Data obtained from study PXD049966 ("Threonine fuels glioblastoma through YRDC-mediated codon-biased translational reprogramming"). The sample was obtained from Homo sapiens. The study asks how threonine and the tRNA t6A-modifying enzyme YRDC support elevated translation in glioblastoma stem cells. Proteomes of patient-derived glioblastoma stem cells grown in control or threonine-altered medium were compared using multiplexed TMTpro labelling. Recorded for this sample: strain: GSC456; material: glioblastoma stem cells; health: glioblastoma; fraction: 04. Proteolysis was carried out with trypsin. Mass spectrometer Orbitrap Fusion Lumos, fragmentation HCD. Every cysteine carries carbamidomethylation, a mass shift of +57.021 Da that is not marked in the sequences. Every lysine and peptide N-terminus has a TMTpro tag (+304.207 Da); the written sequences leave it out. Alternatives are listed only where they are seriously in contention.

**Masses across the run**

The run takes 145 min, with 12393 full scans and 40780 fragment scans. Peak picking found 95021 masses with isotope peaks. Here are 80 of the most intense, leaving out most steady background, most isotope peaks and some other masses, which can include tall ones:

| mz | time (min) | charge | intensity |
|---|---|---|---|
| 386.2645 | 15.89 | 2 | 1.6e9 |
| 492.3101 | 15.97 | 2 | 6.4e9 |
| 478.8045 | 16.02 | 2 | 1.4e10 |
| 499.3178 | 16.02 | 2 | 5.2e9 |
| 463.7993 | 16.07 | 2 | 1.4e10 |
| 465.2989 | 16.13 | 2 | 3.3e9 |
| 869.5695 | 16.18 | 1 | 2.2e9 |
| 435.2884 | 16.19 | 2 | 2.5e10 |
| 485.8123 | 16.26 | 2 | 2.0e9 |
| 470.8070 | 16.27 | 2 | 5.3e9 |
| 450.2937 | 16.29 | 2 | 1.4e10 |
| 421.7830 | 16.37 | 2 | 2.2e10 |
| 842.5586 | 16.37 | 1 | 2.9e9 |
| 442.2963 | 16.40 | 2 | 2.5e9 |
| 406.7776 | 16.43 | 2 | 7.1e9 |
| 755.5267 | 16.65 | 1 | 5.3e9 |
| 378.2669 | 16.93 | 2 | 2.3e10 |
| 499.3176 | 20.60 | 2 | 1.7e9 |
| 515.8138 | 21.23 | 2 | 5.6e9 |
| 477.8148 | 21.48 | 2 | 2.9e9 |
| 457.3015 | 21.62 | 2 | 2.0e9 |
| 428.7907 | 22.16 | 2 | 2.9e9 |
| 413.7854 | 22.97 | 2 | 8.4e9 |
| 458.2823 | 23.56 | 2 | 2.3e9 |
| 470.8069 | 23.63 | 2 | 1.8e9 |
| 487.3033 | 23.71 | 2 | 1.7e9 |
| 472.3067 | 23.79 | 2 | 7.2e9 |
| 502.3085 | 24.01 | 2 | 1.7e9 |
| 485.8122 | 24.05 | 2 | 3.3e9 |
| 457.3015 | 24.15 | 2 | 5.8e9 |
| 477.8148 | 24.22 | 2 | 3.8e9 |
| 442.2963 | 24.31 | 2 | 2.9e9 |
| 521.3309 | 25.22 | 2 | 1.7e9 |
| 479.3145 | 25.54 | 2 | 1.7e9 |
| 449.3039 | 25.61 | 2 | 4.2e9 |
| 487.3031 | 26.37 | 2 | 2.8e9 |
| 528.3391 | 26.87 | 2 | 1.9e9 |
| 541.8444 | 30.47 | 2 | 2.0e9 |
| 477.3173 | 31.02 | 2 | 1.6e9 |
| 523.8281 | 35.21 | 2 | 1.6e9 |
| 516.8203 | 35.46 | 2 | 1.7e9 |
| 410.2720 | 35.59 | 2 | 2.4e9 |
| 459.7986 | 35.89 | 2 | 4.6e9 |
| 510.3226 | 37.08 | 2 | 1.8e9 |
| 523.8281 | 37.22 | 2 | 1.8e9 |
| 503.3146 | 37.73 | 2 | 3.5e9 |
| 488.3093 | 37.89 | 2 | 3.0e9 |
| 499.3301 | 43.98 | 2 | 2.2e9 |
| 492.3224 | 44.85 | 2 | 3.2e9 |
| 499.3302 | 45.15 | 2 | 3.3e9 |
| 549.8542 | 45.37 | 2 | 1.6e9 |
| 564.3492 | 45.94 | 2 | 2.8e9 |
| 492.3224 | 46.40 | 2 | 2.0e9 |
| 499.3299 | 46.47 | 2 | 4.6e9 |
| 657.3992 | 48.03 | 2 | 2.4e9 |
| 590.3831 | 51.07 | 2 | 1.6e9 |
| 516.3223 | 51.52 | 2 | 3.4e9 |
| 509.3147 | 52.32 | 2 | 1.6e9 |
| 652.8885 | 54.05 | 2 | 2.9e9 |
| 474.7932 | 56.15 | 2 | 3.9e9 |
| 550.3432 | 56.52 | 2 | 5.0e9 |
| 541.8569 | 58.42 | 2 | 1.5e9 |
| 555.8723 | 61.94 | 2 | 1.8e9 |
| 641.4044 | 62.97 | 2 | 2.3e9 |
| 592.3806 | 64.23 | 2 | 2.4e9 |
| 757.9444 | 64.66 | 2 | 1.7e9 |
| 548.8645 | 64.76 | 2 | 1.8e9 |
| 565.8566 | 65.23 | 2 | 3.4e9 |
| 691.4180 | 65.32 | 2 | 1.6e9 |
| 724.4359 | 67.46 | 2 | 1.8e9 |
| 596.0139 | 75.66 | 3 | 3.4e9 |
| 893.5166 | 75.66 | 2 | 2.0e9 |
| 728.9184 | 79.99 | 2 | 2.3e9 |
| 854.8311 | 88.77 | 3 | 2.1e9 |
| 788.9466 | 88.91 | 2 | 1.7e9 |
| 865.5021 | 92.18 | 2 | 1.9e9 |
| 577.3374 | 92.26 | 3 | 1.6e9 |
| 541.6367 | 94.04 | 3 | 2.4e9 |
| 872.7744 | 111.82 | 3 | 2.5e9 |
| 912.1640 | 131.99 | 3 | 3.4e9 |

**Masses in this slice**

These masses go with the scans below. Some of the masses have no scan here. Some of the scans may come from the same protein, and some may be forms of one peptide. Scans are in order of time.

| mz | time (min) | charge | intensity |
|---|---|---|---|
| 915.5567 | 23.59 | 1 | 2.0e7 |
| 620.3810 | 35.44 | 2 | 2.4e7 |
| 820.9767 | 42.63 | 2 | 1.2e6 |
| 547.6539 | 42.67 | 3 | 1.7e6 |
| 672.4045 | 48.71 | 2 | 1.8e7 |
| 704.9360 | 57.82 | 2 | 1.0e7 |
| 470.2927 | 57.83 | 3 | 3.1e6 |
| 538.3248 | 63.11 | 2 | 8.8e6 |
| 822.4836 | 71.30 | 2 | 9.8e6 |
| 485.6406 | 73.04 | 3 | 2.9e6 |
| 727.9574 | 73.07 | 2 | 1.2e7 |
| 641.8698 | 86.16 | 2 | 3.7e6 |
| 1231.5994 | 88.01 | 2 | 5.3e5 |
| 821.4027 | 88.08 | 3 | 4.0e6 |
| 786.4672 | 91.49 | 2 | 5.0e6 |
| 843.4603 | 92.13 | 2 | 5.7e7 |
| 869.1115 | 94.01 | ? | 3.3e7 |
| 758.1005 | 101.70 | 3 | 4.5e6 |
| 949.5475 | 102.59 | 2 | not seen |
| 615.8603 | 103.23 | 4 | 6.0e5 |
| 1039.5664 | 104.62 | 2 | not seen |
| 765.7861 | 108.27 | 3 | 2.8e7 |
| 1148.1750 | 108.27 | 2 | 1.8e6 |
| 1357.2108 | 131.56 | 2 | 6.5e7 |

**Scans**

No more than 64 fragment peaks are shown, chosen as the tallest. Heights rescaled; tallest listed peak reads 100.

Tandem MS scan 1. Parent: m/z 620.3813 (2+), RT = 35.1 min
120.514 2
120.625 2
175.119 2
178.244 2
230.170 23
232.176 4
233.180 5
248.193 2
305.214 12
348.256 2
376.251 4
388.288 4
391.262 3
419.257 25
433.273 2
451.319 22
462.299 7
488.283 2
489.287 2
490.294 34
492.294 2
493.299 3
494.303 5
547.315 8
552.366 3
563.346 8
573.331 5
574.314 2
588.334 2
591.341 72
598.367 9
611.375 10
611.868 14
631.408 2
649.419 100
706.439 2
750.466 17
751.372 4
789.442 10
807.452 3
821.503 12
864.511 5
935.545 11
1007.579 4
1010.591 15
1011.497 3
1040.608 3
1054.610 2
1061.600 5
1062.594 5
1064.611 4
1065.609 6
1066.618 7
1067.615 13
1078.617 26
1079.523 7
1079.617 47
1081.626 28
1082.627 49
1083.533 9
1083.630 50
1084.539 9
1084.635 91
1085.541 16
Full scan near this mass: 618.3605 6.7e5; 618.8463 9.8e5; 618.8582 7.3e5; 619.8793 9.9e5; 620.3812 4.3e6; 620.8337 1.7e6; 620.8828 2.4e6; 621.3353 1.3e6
Putative peptide: AGASPTK
Confidence: 0.95
Protein: Protein OS-9 (OS9, Q13438)
Identified fragments: 649.419 is y3; 591.341 is b4; 451.319 is y1; 611.868 is prec-NH3²⁺; 305.214 is tag ion; 611.375 is prec-H2O²⁺; 789.442 is b6; 563.346 is a4; 573.331 is b4-H2O; 864.511 is y6; 376.251 is b1; 552.366 is y2; 631.408 is y3-H2O; 433.273 is b2; 348.256 is a1

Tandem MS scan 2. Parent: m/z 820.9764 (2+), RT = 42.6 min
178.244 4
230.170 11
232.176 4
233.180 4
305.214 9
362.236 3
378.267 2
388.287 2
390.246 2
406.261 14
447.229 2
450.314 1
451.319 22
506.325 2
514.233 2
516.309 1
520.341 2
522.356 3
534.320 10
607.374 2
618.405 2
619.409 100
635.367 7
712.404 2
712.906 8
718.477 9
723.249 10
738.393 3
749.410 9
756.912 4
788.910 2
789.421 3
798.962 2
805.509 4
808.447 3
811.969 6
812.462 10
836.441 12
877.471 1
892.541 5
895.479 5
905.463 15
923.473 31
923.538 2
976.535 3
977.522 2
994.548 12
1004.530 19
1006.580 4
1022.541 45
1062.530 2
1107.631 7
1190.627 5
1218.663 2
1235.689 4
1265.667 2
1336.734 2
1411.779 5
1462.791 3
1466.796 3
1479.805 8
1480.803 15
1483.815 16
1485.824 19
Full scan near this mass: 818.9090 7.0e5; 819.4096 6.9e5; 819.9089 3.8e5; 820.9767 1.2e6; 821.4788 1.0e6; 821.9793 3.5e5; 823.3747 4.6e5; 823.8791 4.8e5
Putative peptide: TQTNSSVPAK
Confidence: 0.99
Protein: Cyclic AMP-dependent transcription factor ATF-6 alpha (ATF6, P18850)
Identified fragments: 619.409 is y3; 1022.541 is b7; 923.473 is b6; 451.319 is y1; 1004.530 is b7-H2O; 905.463 is b6-H2O; 406.261 is b1; 836.441 is b5; 994.548 is a7; 812.462 is prec-NH3²⁺; 534.320 is b2; 718.477 is y4; 749.410 is b4; 305.214 is tag ion; 635.367 is b3; 1107.631 is y8; 811.969 is prec-H2O²⁺; 892.541 is y6; 895.479 is a6; 1190.627 is b9; 1235.689 is y9; 805.509 is y5; 1006.580 is y7; 522.356 is y2; 808.447 is a5; 378.267 is a1; 607.374 is a3; 506.325 is a2; 1218.663 is y9-NH3; 516.309 is b2-H2O

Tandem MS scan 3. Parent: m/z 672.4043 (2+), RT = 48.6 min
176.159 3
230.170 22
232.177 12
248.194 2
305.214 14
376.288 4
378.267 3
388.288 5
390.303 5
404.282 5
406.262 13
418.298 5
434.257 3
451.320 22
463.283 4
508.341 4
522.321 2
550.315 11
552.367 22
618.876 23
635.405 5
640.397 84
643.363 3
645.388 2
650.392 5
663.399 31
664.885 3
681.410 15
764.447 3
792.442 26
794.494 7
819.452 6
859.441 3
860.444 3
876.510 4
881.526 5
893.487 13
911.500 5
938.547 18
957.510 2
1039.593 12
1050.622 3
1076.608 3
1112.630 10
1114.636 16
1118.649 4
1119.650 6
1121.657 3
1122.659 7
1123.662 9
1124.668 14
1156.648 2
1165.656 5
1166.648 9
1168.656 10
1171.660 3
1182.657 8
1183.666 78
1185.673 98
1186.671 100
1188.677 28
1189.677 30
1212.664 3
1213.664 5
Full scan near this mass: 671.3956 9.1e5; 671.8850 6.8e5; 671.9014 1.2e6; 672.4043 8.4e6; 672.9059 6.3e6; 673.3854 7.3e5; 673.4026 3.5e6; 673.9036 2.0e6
Putative peptide: SASLETK
Confidence: 0.99
Protein: Tight junction protein 1 (TJP1, Q07157)
Identified fragments: 663.399 is b4; 792.442 is b5; 451.320 is y1; 552.367 is y2; 681.410 is y3; 305.214 is tag ion; 893.487 is b6; 550.315 is b3; 794.494 is y4; 881.526 is y5; 635.405 is a4; 463.283 is b2; 764.447 is a5; 645.388 is b4-H2O; 522.321 is a3

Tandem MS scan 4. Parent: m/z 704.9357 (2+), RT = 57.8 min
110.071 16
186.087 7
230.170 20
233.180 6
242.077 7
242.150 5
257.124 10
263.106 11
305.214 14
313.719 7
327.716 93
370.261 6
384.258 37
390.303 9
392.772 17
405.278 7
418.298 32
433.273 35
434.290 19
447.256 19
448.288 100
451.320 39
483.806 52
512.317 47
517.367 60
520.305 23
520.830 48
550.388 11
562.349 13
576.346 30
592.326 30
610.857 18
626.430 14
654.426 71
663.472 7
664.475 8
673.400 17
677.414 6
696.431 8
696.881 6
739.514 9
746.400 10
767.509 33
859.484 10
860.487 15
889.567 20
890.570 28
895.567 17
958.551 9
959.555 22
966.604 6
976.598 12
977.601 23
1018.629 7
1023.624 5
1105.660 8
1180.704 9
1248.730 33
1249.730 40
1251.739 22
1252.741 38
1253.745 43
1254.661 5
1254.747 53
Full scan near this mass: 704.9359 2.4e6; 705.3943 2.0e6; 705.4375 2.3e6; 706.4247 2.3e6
Putative peptide: QSPELVK
Confidence: 0.95
Protein: Protein OS-9 (OS9, Q13438)
Identified fragments: 451.320 is y1; 433.273 is b1; 520.305 is b2; 889.567 is y5; 434.290 is y1-NH3; 305.214 is tag ion; 976.598 is y6; 550.388 is y2; 859.484 is b5; 746.400 is b4; 958.551 is b6; 405.278 is a1; 663.472 is y3

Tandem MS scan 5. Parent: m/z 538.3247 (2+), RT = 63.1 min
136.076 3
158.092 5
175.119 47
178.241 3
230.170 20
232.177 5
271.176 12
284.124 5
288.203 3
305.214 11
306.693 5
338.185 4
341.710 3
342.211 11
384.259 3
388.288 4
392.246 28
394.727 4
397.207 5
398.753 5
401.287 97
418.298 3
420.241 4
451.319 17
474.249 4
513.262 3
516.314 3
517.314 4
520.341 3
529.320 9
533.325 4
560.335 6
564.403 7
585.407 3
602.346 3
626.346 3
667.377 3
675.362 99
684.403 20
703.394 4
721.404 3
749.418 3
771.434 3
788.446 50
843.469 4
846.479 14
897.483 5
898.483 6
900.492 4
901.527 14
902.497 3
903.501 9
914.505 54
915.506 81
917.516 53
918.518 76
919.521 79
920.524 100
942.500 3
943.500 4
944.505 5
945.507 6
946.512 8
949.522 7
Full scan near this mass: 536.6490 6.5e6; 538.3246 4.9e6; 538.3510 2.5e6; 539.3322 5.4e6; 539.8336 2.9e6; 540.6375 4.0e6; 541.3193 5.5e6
Putative peptide: SPADLIR
Confidence: 0.95
Protein: Protein OS-9 (OS9, Q13438)
Identified fragments: 675.362 is b4; 401.287 is y3; 788.446 is b5; 175.119 is y1; 392.246 is b1; 684.403 is y6; 901.527 is b6; 271.176 is y2-NH3; 305.214 is tag ion; 529.320 is prec-H2O²⁺; 560.335 is b3; 284.124 is internal-PAD; 397.207 is internal-PADL; 158.092 is y1-NH3; 288.203 is y2; 667.377 is y6-NH3; 384.259 is y3-NH3; 516.314 is y4

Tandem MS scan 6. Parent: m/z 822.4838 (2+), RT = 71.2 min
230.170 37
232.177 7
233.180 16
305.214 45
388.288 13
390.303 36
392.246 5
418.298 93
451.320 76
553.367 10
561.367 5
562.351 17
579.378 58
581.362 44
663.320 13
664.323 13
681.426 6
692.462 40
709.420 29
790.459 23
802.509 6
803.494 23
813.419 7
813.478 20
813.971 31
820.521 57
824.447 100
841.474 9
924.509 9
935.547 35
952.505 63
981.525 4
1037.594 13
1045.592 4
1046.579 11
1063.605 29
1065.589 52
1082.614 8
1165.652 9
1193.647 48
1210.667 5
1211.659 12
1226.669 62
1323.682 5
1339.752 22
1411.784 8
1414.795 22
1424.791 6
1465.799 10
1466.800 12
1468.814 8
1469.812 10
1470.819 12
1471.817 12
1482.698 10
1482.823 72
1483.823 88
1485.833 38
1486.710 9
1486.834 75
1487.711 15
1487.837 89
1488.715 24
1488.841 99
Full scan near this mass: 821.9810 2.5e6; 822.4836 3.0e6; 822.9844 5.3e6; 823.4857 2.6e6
Putative peptide: LYQDQLQK
Confidence: 0.99
Protein: Torsin-1B (TOR1B, O14657)
Identified fragments: 824.447 is b4; 418.298 is b1; 451.320 is y1; 952.505 is b5; 1226.669 is y7; 579.378 is y2; 820.521 is y4; 1065.589 is b6; 1193.647 is b7; 305.214 is tag ion; 581.362 is b2; 692.462 is y3; 390.303 is a1; 935.547 is y5; 813.971 is prec-NH3²⁺; 1063.605 is y6; 709.420 is b3; 803.494 is y4-NH3; 813.478 is prec-H2O²⁺; 562.351 is y2-NH3; 1037.594 is a6; 1046.579 is y6-NH3; 553.367 is a2; 924.509 is a5; 1165.652 is a7; 681.426 is a3; 802.509 is y4-H2O; 561.367 is y2-H2O; 1045.592 is y6-H2O

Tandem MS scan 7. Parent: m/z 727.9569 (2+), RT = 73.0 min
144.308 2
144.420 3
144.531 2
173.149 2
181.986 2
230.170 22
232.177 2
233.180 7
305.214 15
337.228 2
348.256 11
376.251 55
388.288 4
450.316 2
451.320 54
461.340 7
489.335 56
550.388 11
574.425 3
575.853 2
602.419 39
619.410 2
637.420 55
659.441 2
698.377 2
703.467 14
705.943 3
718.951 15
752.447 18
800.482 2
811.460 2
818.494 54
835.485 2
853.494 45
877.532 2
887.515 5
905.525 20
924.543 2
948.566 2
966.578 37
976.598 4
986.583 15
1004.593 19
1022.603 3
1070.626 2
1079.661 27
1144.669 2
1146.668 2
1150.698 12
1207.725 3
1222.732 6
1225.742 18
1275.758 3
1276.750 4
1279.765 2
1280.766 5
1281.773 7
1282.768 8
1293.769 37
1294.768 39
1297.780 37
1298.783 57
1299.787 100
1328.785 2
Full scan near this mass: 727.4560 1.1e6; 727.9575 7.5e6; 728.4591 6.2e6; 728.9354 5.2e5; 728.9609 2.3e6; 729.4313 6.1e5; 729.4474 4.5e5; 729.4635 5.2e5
Putative peptide: AIITDSVK
Confidence: 0.99
Protein: Importin-9 (IPO9, Q96P70)
Identified fragments: 489.335 is b2; 376.251 is b1; 637.420 is y3; 818.494 is b5; 451.320 is y1; 853.494 is y5; 602.419 is b3; 966.578 is y6; 1079.661 is y7; 905.525 is b6; 1004.593 is b7; 752.447 is y4; 305.214 is tag ion; 986.583 is b7-H2O; 718.951 is prec-H2O²⁺; 703.467 is b4; 550.388 is y2; 348.256 is a1; 461.340 is a2; 887.515 is b6-H2O; 976.598 is a7; 574.425 is a3; 835.485 is y5-H2O; 619.410 is y3-H2O; 800.482 is b5-H2O; 877.532 is a6; 948.566 is y6-H2O

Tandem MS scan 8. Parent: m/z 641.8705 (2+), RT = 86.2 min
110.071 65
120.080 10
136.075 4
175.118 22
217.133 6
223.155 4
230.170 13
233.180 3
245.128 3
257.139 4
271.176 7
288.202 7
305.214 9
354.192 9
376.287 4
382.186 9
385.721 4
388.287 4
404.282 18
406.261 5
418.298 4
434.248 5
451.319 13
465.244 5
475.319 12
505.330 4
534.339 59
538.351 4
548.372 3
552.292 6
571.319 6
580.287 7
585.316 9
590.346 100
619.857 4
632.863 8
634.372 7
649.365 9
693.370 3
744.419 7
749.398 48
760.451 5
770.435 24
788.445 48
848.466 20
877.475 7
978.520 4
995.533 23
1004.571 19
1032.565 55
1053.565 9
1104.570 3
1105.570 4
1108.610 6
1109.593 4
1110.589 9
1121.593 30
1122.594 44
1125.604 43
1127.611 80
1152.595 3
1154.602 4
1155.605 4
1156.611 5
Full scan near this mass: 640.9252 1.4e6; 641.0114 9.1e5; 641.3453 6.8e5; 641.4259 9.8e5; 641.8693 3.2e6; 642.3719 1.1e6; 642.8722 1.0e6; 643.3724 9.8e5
Putative peptide: TVEDVFLR
Confidence: 0.99
Protein: Small ribosomal subunit protein uS3m (MRPS24, Q96EL2)
Identified fragments: 534.339 is y4; 749.398 is b4; 995.533 is b6; 175.118 is y1; 848.466 is b5; 120.080 is immonium F; 305.214 is tag ion; 649.365 is y5; 632.863 is prec-H2O²⁺; 634.372 is b3; 288.202 is y2; 877.475 is y7; 271.176 is y2-NH3; 1108.610 is b7; 406.261 is b1; 505.330 is b2

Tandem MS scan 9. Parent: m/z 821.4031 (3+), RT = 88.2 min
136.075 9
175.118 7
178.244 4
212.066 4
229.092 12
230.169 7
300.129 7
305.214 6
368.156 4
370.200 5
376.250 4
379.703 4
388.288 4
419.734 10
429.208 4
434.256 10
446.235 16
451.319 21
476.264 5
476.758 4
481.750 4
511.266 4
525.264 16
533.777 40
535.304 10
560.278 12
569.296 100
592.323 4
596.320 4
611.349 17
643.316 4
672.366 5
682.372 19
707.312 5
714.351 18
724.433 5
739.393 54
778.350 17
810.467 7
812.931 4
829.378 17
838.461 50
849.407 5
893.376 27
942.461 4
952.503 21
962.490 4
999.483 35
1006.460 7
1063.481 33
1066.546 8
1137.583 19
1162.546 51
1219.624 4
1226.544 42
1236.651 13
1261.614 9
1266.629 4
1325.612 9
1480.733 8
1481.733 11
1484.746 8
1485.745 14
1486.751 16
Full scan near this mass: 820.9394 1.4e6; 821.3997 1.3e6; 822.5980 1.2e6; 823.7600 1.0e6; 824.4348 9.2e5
Putative peptide: ETFGVNNAVYGIDAM[Oxidation]NPSSR
Confidence: 0.99
Protein: Eukaryotic translation initiation factor 3 subunit J (EIF3J, O75822)
Identified fragments: 739.393 is b4; 1162.546 is y11-CH4SO; 838.461 is b5; 1226.544 is y11; 999.483 is y10-CH4SO; 1063.481 is y10; 893.376 is y8; 952.503 is b6; 682.372 is b3; 1137.583 is b8; 714.351 is y7-CH4SO; 829.378 is y8-CH4SO; 778.350 is y7; 446.235 is y4; 1236.651 is b9; 229.092 is internal-NN; 560.278 is y5; 434.256 is b1; 535.304 is b2; 1261.614 is y12-CH4SO; 136.075 is immonium Y; 1325.612 is y12; 1066.546 is b7; 175.118 is y1; 810.467 is a5; 1006.460 is y9; 300.129 is internal-NNA; 305.214 is tag ion; 707.312 is y6; 643.316 is y6-CH4SO; 429.208 is y4-NH3; 942.461 is y9-CH4SO; 1219.624 is b9-NH3

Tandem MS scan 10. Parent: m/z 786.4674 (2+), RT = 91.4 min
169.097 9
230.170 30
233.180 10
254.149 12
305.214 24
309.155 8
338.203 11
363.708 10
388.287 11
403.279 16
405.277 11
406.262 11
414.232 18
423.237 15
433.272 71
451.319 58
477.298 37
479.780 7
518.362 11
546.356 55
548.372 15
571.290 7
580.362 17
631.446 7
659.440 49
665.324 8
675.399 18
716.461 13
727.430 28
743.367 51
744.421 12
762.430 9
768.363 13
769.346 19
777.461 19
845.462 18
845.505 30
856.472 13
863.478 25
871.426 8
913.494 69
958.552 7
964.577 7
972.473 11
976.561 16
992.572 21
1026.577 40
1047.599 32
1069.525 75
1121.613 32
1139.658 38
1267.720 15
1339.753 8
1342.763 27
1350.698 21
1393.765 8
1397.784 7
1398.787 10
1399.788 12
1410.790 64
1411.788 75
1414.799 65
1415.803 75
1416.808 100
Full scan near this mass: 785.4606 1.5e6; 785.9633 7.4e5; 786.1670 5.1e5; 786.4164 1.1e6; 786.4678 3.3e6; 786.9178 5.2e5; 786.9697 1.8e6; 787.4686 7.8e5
Putative peptide: QLLGEFEK
Confidence: 0.99
Protein: Protein OS-9 (OS9, Q13438)
Identified fragments: 433.272 is b1; 913.494 is y5; 451.319 is y1; 546.356 is b2; 659.440 is b3; 1026.577 is y6; 1139.658 is y7; 1121.613 is b7; 845.505 is b5; 727.430 is y3; 305.214 is tag ion; 992.572 is b6; 777.461 is prec-H2O²⁺; 580.362 is y2; 716.461 is b4; 856.472 is y4; 405.277 is a1; 518.362 is a2; 631.446 is a3; 964.577 is a6

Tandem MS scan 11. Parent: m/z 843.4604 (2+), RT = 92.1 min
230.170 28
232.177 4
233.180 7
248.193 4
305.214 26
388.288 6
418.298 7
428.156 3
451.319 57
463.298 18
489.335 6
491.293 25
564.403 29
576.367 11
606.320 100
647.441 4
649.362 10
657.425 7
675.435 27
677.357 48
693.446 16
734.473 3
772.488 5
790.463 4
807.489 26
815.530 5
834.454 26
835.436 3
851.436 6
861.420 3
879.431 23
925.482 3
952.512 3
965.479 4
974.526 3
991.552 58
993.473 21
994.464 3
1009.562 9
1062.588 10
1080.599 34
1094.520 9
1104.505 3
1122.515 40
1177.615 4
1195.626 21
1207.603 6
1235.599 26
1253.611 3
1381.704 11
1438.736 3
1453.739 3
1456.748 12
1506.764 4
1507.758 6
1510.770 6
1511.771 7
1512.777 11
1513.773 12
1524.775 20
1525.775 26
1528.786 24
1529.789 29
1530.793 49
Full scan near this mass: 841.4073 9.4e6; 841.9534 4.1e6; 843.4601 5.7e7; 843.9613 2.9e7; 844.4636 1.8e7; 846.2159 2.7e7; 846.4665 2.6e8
Putative peptide: no confident match

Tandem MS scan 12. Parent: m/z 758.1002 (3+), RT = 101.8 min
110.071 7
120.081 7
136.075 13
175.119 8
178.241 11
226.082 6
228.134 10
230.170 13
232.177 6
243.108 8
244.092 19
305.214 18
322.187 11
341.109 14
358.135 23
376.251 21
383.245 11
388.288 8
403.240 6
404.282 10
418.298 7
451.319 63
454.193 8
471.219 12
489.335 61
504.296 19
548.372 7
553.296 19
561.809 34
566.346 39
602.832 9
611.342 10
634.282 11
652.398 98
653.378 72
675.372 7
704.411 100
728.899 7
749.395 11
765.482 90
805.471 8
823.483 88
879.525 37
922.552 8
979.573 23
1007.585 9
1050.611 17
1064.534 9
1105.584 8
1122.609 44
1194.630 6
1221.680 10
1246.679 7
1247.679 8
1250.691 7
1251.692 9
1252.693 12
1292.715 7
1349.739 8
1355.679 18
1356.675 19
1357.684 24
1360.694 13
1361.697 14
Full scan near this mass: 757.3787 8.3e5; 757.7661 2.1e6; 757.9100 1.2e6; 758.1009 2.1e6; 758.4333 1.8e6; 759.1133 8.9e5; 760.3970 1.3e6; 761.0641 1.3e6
Putative peptide: unknown

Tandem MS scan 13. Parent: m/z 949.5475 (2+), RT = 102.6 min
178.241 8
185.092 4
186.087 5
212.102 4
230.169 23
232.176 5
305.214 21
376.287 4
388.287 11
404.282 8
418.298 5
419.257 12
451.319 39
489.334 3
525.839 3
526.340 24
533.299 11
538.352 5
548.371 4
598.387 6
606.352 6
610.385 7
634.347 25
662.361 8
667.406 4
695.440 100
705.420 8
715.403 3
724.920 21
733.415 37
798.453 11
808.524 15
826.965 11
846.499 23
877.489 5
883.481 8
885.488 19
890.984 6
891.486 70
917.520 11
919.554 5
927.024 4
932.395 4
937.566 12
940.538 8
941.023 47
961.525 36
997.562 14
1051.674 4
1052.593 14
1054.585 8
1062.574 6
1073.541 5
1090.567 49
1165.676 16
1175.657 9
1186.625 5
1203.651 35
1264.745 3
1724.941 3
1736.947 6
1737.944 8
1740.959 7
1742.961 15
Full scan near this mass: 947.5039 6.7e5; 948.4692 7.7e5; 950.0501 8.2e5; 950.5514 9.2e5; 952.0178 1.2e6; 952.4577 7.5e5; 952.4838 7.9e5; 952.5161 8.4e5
Putative peptide: NNTVIDELPFK
Confidence: 0.99
Protein: GRB2-associated-binding protein 2 (GAB2, Q9UQC2)
Identified fragments: 695.440 is y3; 1090.567 is b7; 451.319 is y1; 733.415 is b4; 961.525 is b6; 1203.651 is b8; 634.347 is b3; 846.499 is b5; 305.214 is tag ion; 1165.676 is y7; 808.524 is y4; 1052.593 is y6; 937.566 is y5; 419.257 is b1; 533.299 is b2; 1175.657 is a8; 940.538 is prec-H2O²⁺; 705.420 is a4; 606.352 is a3; 1062.574 is a7; 598.387 is y2; 1073.541 is b7-NH3; 1186.625 is b8-NH3; 919.554 is y5-H2O; 715.403 is b4-H2O; 1264.745 is y8

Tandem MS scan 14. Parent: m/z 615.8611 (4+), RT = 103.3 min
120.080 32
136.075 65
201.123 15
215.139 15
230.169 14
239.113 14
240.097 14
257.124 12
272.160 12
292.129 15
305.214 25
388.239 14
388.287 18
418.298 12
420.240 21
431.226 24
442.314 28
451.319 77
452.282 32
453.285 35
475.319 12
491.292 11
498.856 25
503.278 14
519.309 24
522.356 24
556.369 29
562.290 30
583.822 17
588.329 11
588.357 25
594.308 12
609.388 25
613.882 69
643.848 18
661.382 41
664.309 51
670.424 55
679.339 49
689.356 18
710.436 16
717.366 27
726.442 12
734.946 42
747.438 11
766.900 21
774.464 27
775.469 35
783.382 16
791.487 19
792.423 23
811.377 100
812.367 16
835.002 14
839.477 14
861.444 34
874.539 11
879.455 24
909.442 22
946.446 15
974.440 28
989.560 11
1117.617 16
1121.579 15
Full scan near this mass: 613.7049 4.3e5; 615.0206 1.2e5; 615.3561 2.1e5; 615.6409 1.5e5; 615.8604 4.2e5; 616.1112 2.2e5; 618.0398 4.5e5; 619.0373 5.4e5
Putative peptide: DVCISLEIDDLKK
Confidence: 0.99
Protein: Eukaryotic translation initiation factor 3 subunit J (EIF3J, O75822)
Identified fragments: 451.319 is y1; 613.882 is y5²⁺; 670.424 is y6²⁺; 679.339 is b3; 734.946 is y7²⁺; 861.444 is b5-H2O; 556.369 is y4²⁺; 442.314 is y2²⁺; 305.214 is tag ion; 498.856 is y3²⁺; 879.455 is b5; 519.309 is b2; 792.423 is b4; 420.240 is b1; 791.487 is y8²⁺; 1121.579 is b7; 835.002 is y9²⁺

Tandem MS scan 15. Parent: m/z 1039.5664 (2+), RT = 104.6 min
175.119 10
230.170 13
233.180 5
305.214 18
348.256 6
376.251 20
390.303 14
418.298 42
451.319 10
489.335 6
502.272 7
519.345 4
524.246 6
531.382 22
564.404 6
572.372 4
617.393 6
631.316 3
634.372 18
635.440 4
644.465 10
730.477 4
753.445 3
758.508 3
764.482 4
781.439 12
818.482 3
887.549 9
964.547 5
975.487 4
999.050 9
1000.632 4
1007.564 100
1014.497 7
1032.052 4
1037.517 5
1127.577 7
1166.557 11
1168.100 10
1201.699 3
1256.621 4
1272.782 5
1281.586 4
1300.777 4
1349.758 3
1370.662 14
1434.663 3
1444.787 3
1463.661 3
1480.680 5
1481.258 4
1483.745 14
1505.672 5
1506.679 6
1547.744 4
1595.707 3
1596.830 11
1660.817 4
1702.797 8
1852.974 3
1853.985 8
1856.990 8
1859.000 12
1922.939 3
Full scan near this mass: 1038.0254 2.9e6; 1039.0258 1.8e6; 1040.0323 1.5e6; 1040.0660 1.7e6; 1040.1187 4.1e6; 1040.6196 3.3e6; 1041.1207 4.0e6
Putative peptide: LIINELSNVM[Oxidation]EANAAR
Confidence: 0.99
Protein: Importin-9 (IPO9, Q96P70)
Identified fragments: 1007.564 is prec-CH4SO²⁺; 418.298 is b1; 531.382 is b2; 305.214 is tag ion; 1370.662 is y13-CH4SO; 1483.745 is y14-CH4SO; 390.303 is a1; 1596.830 is y15-CH4SO; 175.119 is y1; 644.465 is b3; 887.549 is b5; 1014.497 is y10-CH4SO; 502.272 is y5; 1127.577 is y11-CH4SO; 1272.782 is a9; 1300.777 is b9; 1000.632 is b6; 1660.817 is y15; 1256.621 is y12-CH4SO; 1547.744 is y14; 1201.699 is b8; 758.508 is b4; 631.316 is y6; 1434.663 is y13

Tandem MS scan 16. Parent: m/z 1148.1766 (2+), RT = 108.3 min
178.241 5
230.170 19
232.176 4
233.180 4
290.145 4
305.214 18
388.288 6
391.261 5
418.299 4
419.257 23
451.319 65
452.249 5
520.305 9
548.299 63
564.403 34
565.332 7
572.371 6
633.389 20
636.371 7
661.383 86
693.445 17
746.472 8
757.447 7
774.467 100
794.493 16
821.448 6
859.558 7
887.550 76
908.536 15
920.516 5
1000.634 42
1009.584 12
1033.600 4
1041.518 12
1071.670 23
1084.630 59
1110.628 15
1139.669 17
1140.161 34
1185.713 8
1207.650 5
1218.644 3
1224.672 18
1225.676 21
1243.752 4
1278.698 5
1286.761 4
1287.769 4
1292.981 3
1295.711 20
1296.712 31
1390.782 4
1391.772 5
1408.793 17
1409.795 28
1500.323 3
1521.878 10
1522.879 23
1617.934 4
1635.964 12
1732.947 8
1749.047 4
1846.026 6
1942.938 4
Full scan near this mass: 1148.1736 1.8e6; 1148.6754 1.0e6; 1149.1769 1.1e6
Putative peptide: NEIIILANTTNTELK
Confidence: 0.99
Protein: Twinfilin-1 (TWF1, Q12792)
Identified fragments: 774.467 is b4; 661.383 is b3; 887.550 is b5; 451.319 is y1; 548.299 is b2; 1000.634 is b6; 564.403 is y2; 1140.161 is prec-NH3²⁺ isotope; 1296.712 is y9 isotope; 1409.795 is y10 isotope; 1071.670 is b7; 419.257 is b1; 1225.676 is y8 isotope; 1295.711 is y9; 633.389 is a3; 1224.672 is y8; 305.214 is tag ion; 693.445 is y3; 1139.669 is prec-NH3²⁺; 1408.793 is y10; 794.493 is y4; 908.536 is y5; 1110.628 is y7; 1009.584 is y6; 1521.878 is y11; 520.305 is a2; 746.472 is a4; 1185.713 is b8; 757.447 is b4-NH3; 859.558 is a5; 1391.772 is y10-NH3; 391.261 is a1; 1207.650 is y8-NH3; 1390.782 is y10-H2O; 1287.769 is b9 isotope; 1286.761 is b9; 1617.934 is y12-NH3

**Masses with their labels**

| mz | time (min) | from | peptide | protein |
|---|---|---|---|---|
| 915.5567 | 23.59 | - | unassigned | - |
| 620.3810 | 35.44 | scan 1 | AGASPTK | OS9 |
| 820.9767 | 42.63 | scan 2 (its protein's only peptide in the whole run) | TQTNSSVPAK | ATF6 (rests on one peptide) |
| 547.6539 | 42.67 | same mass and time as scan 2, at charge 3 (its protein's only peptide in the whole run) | TQTNSSVPAK | ATF6 (rests on one peptide) |
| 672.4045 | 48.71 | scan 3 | SASLETK | TJP1 |
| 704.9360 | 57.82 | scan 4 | QSPELVK | OS9 |
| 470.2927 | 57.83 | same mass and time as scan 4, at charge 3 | QSPELVK | OS9 |
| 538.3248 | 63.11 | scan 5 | SPADLIR | OS9 |
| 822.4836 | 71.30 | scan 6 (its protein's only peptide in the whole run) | LYQDQLQK | TOR1B (rests on one peptide) |
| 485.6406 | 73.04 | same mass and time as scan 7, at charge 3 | AIITDSVK | IPO9 |
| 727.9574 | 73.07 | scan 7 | AIITDSVK | IPO9 |
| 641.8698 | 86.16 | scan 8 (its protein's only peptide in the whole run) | TVEDVFLR | MRPS24 (rests on one peptide) |
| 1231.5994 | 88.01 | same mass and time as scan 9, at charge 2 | ETFGVNNAVYGIDAM[Oxidation]NPSSR | EIF3J |
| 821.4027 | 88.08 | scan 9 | ETFGVNNAVYGIDAM[Oxidation]NPSSR | EIF3J |
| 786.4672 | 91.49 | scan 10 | QLLGEFEK | OS9 |
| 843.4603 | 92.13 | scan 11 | unassigned | - |
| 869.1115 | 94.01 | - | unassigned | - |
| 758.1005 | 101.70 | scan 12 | unassigned | - |
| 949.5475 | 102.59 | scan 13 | NNTVIDELPFK | GAB2 |
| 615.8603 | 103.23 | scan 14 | DVCISLEIDDLKK | EIF3J |
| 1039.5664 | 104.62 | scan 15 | LIINELSNVM[Oxidation]EANAAR | IPO9 |
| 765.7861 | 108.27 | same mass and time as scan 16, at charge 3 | NEIIILANTTNTELK | TWF1 |
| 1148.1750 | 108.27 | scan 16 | NEIIILANTTNTELK | TWF1 |
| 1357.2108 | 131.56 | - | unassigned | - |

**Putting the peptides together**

- Scans 1, 4, 5 and 10: 4 peptides of Protein OS-9 (OS9, Q13438). These scans cover residues 297-303, 361-367, 431-438 and 508-514 of its 667 residues.
- Scans 7 and 15: 2 peptides of Importin-9 (IPO9, Q96P70). These scans cover residues 459-466 and 920-935 of its 1041 residues.
- Scans 9 and 14: 2 peptides of Eukaryotic translation initiation factor 3 subunit J (EIF3J, O75822). These scans cover residues 134-153 and 186-198 of its 258 residues.